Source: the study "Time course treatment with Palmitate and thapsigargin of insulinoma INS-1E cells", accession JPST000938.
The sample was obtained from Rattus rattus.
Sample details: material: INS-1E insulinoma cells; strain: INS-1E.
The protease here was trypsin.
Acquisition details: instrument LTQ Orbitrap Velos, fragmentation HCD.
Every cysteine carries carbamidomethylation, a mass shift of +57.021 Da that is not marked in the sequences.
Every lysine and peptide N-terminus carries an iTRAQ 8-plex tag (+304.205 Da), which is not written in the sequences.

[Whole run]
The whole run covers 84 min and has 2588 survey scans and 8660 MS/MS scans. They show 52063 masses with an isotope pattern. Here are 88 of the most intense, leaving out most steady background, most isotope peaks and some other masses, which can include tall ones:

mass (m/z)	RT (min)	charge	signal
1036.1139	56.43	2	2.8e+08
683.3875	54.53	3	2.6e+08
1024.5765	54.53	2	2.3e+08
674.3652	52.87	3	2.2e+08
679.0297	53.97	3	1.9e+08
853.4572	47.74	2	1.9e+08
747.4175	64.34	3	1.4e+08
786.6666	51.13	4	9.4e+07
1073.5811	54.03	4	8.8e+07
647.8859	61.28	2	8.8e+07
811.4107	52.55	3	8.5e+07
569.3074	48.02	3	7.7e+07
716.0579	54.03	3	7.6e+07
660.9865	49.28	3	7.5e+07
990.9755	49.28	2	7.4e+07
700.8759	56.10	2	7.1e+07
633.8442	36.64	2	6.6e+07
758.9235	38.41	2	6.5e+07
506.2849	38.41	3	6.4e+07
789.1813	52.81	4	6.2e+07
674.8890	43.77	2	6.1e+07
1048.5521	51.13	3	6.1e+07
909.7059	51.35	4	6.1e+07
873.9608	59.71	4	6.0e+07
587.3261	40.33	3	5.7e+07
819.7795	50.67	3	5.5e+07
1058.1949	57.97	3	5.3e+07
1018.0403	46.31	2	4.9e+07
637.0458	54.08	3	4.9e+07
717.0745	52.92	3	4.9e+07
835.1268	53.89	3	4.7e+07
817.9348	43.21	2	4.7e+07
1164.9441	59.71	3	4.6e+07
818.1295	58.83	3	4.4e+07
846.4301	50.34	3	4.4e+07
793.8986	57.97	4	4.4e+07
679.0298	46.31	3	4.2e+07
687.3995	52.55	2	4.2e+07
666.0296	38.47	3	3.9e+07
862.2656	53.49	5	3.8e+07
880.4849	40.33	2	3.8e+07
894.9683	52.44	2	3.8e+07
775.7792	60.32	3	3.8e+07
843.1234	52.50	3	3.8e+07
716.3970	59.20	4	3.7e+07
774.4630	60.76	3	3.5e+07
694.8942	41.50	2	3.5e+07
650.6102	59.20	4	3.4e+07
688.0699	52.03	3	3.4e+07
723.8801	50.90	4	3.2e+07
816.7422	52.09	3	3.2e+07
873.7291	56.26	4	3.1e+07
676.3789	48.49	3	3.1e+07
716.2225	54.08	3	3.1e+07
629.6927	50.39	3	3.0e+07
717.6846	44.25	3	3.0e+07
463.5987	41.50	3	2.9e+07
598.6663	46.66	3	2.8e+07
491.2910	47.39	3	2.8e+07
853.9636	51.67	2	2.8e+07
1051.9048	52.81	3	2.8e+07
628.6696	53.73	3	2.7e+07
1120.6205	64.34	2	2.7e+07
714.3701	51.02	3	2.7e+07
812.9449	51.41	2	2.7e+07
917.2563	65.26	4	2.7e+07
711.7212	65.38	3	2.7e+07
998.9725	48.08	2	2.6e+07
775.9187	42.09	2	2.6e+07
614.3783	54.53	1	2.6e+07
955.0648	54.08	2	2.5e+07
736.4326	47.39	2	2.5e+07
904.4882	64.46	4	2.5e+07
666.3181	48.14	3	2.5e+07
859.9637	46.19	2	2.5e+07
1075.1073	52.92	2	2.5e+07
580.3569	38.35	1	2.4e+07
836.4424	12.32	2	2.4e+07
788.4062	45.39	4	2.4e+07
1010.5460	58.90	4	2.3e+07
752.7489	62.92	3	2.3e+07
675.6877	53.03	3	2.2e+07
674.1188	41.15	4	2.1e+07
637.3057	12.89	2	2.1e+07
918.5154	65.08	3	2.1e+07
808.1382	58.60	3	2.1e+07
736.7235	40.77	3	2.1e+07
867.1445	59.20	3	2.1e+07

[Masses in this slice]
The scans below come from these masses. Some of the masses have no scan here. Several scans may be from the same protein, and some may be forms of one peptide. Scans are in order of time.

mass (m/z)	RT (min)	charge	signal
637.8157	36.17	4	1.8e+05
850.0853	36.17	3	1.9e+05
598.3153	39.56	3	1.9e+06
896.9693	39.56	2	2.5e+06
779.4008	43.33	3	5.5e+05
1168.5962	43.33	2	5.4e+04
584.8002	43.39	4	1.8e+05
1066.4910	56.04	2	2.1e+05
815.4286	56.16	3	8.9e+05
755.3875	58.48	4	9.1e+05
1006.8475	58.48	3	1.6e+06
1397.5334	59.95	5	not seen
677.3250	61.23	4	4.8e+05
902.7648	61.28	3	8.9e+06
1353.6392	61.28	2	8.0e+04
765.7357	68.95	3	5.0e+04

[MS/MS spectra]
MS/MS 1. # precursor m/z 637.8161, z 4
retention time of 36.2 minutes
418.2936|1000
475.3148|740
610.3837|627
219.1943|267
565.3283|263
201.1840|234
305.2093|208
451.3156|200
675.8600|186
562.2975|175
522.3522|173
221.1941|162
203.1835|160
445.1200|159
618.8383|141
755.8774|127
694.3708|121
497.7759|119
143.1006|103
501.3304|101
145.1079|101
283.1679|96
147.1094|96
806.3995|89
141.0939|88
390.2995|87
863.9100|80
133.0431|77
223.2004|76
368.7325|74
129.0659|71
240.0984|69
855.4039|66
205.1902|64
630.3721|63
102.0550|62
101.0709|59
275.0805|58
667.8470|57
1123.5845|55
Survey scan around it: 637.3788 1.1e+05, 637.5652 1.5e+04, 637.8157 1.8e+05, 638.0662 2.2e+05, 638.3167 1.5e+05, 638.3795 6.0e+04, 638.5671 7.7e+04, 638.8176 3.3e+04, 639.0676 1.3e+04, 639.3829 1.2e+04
Leading candidate: LM[+15.9949]EQDTCNLEEEERK
Match confidence: high, 99%
From: Structural maintenance of chromosomes protein 5 (Smc5, A0ABK0LTW9, Rattus norvegicus)
Assigned peaks: 101.0709: immonium Q | 102.0550: immonium E | 133.0431: immonium C(cam) | 275.0805: int(CN) | 305.2093: whole tag | 368.7325: y3²⁺ | 390.2995: a1 | 418.2936: b1 | 451.3156: y1 | 497.7759: y5²⁺ | 501.3304: b2-CH4SO | 562.2975: y6²⁺ | 565.3283: b2 | 618.8383: y7²⁺ | 630.3721: b3-CH4SO | 675.8600: y8²⁺ | 694.3708: b3 | 755.8774: y9²⁺ | 806.3995: y10²⁺ | 855.4039: y11-NH3²⁺ | 863.9100: y11²⁺ | 1123.5845: y6

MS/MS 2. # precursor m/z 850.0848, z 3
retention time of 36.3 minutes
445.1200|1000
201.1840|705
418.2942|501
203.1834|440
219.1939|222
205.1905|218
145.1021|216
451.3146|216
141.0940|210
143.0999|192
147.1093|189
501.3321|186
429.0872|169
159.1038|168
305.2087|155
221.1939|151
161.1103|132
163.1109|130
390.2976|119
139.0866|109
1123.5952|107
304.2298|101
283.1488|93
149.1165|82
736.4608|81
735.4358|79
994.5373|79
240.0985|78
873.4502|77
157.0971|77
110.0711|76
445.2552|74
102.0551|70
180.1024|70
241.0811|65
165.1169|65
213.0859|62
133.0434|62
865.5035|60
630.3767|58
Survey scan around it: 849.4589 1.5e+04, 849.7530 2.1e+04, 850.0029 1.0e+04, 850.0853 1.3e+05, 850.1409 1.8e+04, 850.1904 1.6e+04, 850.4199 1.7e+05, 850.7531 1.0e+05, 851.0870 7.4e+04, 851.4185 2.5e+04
The same neutral mass as scan 1, in a different charge state and at about the same time. The peaks in common include scan 1's b1, y1 and y6.
Leading candidate: LM[+15.9949]EQDTCNLEEEERK
Match confidence: fairly high, 90%
From: Structural maintenance of chromosomes protein 5 (Smc5, A0ABK0LTW9, Rattus norvegicus)
Assigned peaks: 102.0551: immonium E | 133.0434: immonium C(cam) | 305.2087: whole tag | 390.2976: a1 | 418.2942: b1 | 451.3146: y1 | 501.3321: b2-CH4SO | 630.3767: b3-CH4SO | 736.4608: y3 | 865.5035: y4 | 873.4502: b5-CH4SO | 994.5373: y5 | 1123.5952: y6

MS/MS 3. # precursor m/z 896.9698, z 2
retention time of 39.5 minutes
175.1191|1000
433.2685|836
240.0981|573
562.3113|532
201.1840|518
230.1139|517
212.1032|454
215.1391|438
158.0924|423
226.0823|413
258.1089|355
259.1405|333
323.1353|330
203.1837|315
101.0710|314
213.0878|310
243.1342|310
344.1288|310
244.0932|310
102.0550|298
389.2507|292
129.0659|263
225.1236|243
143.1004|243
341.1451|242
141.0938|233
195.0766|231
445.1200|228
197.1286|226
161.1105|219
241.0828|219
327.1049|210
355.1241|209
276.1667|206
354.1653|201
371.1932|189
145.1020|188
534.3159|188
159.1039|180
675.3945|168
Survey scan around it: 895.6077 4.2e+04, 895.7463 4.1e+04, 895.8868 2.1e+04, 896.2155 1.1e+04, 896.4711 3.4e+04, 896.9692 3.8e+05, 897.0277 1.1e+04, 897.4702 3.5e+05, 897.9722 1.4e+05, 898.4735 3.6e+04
Leading candidate: QELEQTQNELTR
Match confidence: high, 99%
From: a variant or close relative of Kinesin-like protein KIF3C (Kif3c, O55165, Rattus norvegicus)
Assigned peaks: 101.0710: immonium Q | 102.0550: immonium E | 158.0924: y1-NH3 | 175.1191: y1 | 259.1405: y2-NH3 | 276.1667: y2 | 371.1932: int(LEQ) | 389.2507: y3 | 433.2685: b1 | 534.3159: a2 | 562.3113: b2 | 675.3945: b3

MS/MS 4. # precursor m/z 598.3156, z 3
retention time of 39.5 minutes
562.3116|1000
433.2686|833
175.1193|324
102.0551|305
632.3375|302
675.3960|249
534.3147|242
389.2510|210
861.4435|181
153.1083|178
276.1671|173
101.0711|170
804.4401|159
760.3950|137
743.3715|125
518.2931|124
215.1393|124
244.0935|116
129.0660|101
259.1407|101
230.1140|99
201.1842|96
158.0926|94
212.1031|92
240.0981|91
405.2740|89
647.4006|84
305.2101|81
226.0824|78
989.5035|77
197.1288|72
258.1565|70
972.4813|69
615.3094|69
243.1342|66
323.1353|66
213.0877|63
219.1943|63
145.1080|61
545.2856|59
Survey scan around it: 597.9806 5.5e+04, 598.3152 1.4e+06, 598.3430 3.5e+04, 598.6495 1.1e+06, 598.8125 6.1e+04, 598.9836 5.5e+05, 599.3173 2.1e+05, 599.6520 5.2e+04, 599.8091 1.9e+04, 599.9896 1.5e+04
The same neutral mass as scan 3, in a different charge state and at about the same time. Recurring here: scan 3's b1, b2, b3, y1, y2 and y3.
Leading candidate: QELEQTQNELTR
Match confidence: high, 99%
From: a variant or close relative of Kinesin-like protein KIF3C (Kif3c, O55165, Rattus norvegicus)
Assigned peaks: 101.0711: immonium Q | 102.0551: immonium E | 158.0926: y1-NH3 | 175.1193: y1 | 197.1288: int(LT-H2O) | 212.1031: int(QT-H2O) | 215.1393: int(LT) | 226.0824: int(NE-H2O) | 230.1140: int(QT) | 243.1342: int(EL) | 244.0935: int(NE) | 258.1565: y2-H2O | 259.1407: y2-NH3 | 276.1671: y2 | 305.2101: whole tag | 389.2510: y3 | 405.2740: a1 | 433.2686: b1 | 518.2931: y4 | 534.3147: a2 | 545.2856: b2-NH3 | 562.3116: b2 | 615.3094: y5-NH3 | 632.3375: y5 | 647.4006: a3 | 675.3960: b3 | 743.3715: y6-NH3 | 760.3950: y6 | 804.4401: b4 | 861.4435: y7 | 972.4813: y8-NH3 | 989.5035: y8

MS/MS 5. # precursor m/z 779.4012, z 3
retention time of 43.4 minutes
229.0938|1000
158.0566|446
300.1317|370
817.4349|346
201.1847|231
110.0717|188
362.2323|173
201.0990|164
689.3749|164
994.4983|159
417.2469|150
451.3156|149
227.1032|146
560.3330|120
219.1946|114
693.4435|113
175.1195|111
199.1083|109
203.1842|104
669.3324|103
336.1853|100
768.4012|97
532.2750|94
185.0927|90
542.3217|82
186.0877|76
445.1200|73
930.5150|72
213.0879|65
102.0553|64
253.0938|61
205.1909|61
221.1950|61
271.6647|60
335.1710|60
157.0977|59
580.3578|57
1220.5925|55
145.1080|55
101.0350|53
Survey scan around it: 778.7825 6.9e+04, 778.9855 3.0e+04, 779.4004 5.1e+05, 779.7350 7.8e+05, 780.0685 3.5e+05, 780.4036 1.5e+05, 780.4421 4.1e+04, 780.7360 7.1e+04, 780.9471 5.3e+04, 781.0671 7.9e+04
Leading candidate: GPTEQLVSPEPEVHDIER
Match confidence: high, 99%
From: Protein phosphatase 1A (Ppm1a, P20650, Rattus norvegicus)
Assigned peaks: 102.0553: immonium E | 110.0717: immonium H | 175.1195: y1 | 335.1710: y5²⁺ | 362.2323: b1 | 417.2469: y3 | 532.2750: y4 | 542.3217: b3-H2O | 560.3330: b3 | 669.3324: y5 | 689.3749: b4 | 768.4012: y6 | 817.4349: b5 | 930.5150: b6 | 994.4983: y8 | 1220.5925: y10

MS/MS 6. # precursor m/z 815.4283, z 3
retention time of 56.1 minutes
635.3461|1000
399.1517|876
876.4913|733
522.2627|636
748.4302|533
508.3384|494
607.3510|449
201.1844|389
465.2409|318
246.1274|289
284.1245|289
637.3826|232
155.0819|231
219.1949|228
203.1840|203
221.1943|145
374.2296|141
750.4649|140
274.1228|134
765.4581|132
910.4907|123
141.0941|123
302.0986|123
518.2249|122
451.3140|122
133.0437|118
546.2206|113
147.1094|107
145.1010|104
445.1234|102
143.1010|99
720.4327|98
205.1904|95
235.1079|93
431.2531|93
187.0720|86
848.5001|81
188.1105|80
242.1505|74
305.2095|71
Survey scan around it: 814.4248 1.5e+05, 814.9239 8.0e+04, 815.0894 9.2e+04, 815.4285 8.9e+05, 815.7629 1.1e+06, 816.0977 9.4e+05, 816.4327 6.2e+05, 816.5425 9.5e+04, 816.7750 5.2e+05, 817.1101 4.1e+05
Leading candidate: CGIIQPGEDFLCLEGK
Match confidence: high, 99%
From: Plasma membrane calcium-transporting ATPase 3 (Atp2b3, Q64568, Rattus norvegicus)
Assigned peaks: 133.0437: immonium C(cam) | 155.0819: int(PG) | 187.0720: int(GE) | 242.1505: int(IQ) | 246.1274: int(LC-CO) | 274.1228: int(LC) | 284.1245: int(PGE) | 302.0986: int(GED) | 305.2095: whole tag | 399.1517: int(PGED) | 451.3140: y1 | 465.2409: b1 | 508.3384: y2 | 522.2627: b2 | 546.2206: int(PGEDF) | 607.3510: a3 | 635.3461: b3 | 637.3826: y3 | 720.4327: a4 | 748.4302: b4 | 750.4649: y4 | 848.5001: a5 | 876.4913: b5 | 910.4907: y5

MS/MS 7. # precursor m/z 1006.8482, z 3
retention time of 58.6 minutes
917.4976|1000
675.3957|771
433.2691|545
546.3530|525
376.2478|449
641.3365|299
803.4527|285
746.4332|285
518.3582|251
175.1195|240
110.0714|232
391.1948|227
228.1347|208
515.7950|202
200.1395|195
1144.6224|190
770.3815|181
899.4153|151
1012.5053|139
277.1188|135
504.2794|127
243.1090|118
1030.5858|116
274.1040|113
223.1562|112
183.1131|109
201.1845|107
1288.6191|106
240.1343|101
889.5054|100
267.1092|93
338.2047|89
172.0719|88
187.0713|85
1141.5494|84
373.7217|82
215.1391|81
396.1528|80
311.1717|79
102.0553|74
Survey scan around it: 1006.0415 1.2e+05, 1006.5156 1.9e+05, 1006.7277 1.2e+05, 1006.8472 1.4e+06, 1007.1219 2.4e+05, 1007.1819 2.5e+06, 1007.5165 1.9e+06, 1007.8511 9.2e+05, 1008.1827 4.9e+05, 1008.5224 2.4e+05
Leading candidate: AGIEAGNINITSGEVFEIEEHISER
Match confidence: high, 99%
From: U4/U6 small nuclear ribonucleoprotein Prp4 (Prpf4, D4A7J8, Rattus norvegicus)
Assigned peaks: 102.0553: immonium E | 110.0714: immonium H | 172.0719: int(GN) | 175.1195: y1 | 187.0713: int(GE) | 200.1395: int(NI-CO) | 215.1391: int(IT) | 228.1347: int(NI) | 243.1090: int(AGN) | 267.1092: int(EH) | 274.1040: int(SGE) | 277.1188: int(FE) | 376.2478: b1 | 391.1948: y3 | 396.1528: int(EEH) | 433.2691: b2 | 504.2794: y4 | 518.3582: a3 | 546.3530: b3 | 641.3365: y5 | 675.3957: b4 | 746.4332: b5 | 770.3815: y6 | 803.4527: b6 | 889.5054: a7 | 899.4153: y7 | 917.4976: b7 | 1012.5053: y8 | 1030.5858: b8 | 1141.5494: y9 | 1144.6224: b9 | 1288.6191: y10

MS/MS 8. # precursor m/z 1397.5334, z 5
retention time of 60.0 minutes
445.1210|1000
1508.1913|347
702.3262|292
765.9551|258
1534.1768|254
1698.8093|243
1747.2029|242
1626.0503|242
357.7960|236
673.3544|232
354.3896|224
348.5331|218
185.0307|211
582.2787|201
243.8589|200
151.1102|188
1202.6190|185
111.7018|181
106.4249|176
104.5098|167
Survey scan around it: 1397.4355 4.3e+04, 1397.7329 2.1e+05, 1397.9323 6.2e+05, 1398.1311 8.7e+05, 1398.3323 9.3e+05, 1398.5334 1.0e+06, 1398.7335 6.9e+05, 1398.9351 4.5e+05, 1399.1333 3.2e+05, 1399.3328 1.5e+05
Leading candidate: no confident match

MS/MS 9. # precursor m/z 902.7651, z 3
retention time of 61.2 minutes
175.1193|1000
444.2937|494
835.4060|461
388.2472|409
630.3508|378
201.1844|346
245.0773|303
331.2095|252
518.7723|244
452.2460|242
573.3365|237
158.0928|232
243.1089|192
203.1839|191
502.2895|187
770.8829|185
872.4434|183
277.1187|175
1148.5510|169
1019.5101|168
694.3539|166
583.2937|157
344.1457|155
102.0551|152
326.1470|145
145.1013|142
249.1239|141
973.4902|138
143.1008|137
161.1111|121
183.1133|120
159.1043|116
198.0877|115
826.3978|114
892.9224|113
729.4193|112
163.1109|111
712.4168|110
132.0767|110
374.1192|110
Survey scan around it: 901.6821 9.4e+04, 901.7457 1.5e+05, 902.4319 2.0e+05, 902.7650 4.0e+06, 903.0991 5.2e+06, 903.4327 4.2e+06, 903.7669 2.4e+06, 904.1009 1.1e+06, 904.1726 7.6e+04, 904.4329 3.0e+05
Leading candidate: M[+15.9949]NQVEDEVFEEFCREIGVR
Match confidence: high, 99%
From: Structural maintenance of chromosomes protein 1A (Smc1a, Q9Z1M9, Rattus norvegicus)
Assigned peaks: 102.0551: immonium E | 158.0928: y1-NH3 | 175.1193: y1 | 243.1089: int(NQ) | 245.0773: int(ED) | 249.1239: int(FE-CO) | 277.1187: int(FE) | 331.2095: y3 | 344.1457: int(VED) | 374.1192: int(EDE) | 444.2937: y4 | 452.2460: b1 | 502.2895: b2-CH4SO | 518.7723: y8²⁺ | 573.3365: y5 | 583.2937: y9²⁺ | 630.3508: b3-CH4SO | 694.3539: b3 | 712.4168: y6-NH3 | 729.4193: b4-CH4SO | 770.8829: y12²⁺ | 826.3978: y13-H2O²⁺ | 835.4060: y13²⁺ | 872.4434: y7-NH3 | 892.9224: y14²⁺ | 973.4902: b6-CH4SO

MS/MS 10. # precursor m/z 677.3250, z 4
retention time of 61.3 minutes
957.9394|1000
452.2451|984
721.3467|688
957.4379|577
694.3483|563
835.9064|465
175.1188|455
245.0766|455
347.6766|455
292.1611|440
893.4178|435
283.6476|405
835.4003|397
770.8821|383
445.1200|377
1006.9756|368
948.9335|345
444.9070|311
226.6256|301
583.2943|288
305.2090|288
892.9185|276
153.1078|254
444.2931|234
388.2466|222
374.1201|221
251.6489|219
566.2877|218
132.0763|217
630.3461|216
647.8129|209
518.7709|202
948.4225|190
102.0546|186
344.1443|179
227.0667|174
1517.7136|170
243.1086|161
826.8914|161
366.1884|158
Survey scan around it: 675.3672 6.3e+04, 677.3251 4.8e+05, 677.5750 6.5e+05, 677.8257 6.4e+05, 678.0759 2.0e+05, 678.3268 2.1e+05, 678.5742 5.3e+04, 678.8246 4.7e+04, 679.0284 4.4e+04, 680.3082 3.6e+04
The same neutral mass as scan 9, at another charge and at about the same time. The peaks in common include scan 9's b3, y1, y4, y8²⁺, y9²⁺, y12²⁺, y13²⁺ and y14²⁺.
Leading candidate: M[+15.9949]NQVEDEVFEEFCREIGVR
Match confidence: high, 99%
From: Structural maintenance of chromosomes protein 1A (Smc1a, Q9Z1M9, Rattus norvegicus)
Assigned peaks: 102.0546: immonium E | 175.1188: y1 | 227.0667: int(ED-H2O) | 243.1086: int(NQ) | 245.0766: int(ED) | 305.2090: whole tag | 344.1443: int(VED) | 374.1201: int(EDE) | 444.2931: y4 | 452.2451: b1 | 518.7709: y8²⁺ | 566.2877: b2 | 583.2943: y9²⁺ | 630.3461: b3-CH4SO | 647.8129: y10²⁺ | 694.3483: b3 | 721.3467: y11²⁺ | 770.8821: y12²⁺ | 826.8914: y13-NH3²⁺ | 835.4003: y13²⁺ | 835.9064: y13²⁺ 13C | 892.9185: y14²⁺ | 893.4178: y14²⁺ 13C | 957.4379: y15²⁺ | 957.9394: y15²⁺ 13C | 1006.9756: y16²⁺

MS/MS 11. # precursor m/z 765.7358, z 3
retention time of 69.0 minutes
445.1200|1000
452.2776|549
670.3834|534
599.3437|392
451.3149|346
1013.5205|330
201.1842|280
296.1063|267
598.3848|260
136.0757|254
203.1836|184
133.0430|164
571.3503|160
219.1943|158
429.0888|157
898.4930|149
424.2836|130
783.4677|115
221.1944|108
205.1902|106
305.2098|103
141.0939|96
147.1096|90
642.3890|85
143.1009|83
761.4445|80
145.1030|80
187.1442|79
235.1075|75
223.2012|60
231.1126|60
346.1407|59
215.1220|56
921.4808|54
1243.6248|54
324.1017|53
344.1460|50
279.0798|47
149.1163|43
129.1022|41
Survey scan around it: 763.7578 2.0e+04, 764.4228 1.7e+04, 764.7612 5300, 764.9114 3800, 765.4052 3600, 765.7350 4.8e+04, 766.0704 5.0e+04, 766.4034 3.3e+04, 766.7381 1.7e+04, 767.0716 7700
Leading candidate: FFALDDFTICYFK
Match confidence: high, 99%
From: RCG43087, isoform CRA_a (Plekha2, A6IW22, Rattus norvegicus)
Assigned peaks: 133.0430: immonium C(cam) | 136.0757: immonium Y | 296.1063: int(CY-CO) | 305.2098: whole tag | 324.1017: int(CY) | 344.1460: int(LDD) | 424.2836: a1 | 451.3149: y1 | 452.2776: b1 | 571.3503: a2 | 598.3848: y2 | 599.3437: b2 | 642.3890: a3 | 670.3834: b3 | 761.4445: y3 | 783.4677: b4 | 898.4930: b5 | 921.4808: y4 | 1013.5205: b6 | 1243.6248: b8-H2O

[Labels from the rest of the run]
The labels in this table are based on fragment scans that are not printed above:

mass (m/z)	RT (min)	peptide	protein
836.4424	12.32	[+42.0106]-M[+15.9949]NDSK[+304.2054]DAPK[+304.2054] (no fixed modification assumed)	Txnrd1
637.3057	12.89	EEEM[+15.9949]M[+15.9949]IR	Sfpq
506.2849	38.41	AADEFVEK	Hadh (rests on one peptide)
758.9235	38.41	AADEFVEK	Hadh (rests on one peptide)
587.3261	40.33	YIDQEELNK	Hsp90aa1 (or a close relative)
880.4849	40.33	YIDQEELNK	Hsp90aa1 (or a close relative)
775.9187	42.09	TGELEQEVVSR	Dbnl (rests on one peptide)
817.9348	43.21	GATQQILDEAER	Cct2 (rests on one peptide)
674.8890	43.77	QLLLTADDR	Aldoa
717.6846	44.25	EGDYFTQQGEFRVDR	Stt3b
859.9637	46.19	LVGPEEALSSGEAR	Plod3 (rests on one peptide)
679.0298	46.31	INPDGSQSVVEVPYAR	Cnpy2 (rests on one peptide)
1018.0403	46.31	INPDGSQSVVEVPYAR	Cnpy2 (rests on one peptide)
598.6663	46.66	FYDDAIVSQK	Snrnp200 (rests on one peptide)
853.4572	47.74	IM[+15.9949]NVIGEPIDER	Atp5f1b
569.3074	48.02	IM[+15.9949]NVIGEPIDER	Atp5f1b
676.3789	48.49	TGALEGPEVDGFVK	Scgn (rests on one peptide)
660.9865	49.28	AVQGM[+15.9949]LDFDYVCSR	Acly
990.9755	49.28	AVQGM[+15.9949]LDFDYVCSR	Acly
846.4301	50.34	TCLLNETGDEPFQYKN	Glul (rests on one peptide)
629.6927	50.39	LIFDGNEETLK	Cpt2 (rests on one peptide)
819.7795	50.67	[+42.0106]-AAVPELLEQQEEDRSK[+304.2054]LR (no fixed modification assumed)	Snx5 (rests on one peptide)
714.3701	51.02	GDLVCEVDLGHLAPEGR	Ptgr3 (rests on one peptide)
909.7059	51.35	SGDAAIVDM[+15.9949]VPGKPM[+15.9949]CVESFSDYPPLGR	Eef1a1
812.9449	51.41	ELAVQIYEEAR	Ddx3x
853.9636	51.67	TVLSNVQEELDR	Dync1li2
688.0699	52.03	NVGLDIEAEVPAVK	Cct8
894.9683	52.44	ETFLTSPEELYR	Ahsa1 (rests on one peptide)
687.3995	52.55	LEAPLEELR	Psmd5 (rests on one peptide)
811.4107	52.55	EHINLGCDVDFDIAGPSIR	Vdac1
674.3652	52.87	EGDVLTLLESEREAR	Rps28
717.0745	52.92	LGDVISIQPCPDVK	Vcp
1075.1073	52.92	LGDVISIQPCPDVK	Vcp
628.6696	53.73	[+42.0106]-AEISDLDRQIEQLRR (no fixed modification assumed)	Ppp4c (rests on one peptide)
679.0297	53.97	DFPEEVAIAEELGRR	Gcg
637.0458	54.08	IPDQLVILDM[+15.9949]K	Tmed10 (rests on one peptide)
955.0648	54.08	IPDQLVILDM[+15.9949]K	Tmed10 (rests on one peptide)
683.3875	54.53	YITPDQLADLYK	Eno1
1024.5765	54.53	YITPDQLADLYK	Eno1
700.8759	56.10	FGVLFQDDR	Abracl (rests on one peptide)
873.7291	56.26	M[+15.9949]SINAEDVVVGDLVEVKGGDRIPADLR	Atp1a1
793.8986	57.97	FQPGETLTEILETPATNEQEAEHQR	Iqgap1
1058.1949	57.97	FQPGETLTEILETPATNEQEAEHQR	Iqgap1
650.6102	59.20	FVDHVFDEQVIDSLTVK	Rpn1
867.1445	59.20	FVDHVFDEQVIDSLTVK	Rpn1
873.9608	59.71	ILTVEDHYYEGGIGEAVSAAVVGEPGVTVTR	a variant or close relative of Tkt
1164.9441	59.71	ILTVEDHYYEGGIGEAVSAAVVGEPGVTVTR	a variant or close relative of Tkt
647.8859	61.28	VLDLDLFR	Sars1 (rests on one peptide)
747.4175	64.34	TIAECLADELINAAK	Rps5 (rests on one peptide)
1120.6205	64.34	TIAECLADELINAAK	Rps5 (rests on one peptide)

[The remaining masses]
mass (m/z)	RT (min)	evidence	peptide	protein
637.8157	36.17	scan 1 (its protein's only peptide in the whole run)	LM[+15.9949]EQDTCNLEEEERK	Smc5 (rests on one peptide)
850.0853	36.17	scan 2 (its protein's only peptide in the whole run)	LM[+15.9949]EQDTCNLEEEERK	Smc5 (rests on one peptide)
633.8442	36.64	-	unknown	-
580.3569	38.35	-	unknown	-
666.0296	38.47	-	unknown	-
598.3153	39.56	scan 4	QELEQTQNELTR	a variant or close relative of Kif3c
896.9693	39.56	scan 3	QELEQTQNELTR	a variant or close relative of Kif3c
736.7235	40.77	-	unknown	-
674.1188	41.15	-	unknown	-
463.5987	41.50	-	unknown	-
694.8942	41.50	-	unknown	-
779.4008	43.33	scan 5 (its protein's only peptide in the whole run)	GPTEQLVSPEPEVHDIER	Ppm1a (rests on one peptide)
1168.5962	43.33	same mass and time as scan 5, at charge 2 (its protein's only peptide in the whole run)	GPTEQLVSPEPEVHDIER	Ppm1a (rests on one peptide)
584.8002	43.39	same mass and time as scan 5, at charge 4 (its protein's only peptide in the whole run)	GPTEQLVSPEPEVHDIER	Ppm1a (rests on one peptide)
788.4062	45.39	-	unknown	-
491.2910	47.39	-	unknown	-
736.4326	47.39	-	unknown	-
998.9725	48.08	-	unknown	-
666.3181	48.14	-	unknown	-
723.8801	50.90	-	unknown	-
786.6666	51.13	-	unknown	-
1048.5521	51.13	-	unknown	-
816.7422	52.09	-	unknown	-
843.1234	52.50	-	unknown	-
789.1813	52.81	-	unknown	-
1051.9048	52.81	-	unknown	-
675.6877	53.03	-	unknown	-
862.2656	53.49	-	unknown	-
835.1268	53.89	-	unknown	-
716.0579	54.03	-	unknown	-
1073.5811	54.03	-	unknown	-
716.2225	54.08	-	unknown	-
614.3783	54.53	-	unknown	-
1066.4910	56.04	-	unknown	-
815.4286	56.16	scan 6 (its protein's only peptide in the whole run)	CGIIQPGEDFLCLEGK	Atp2b3 (rests on one peptide)
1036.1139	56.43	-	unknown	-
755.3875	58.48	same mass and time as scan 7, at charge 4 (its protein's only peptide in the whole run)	AGIEAGNINITSGEVFEIEEHISER	Prpf4 (rests on one peptide)
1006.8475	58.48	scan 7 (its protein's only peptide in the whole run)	AGIEAGNINITSGEVFEIEEHISER	Prpf4 (rests on one peptide)
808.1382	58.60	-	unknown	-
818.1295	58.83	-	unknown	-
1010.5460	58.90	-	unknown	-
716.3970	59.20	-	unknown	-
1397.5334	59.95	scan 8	unknown	-
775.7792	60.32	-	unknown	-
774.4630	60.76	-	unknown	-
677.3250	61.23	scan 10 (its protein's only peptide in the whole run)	M[+15.9949]NQVEDEVFEEFCREIGVR	Smc1a (rests on one peptide)
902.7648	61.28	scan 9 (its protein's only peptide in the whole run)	M[+15.9949]NQVEDEVFEEFCREIGVR	Smc1a (rests on one peptide)
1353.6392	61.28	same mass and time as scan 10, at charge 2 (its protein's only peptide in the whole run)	M[+15.9949]NQVEDEVFEEFCREIGVR	Smc1a (rests on one peptide)
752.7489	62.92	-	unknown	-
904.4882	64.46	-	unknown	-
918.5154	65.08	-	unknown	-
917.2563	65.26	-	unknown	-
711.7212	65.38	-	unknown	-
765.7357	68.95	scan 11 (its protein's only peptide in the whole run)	FFALDDFTICYFK	Plekha2 (rests on one peptide)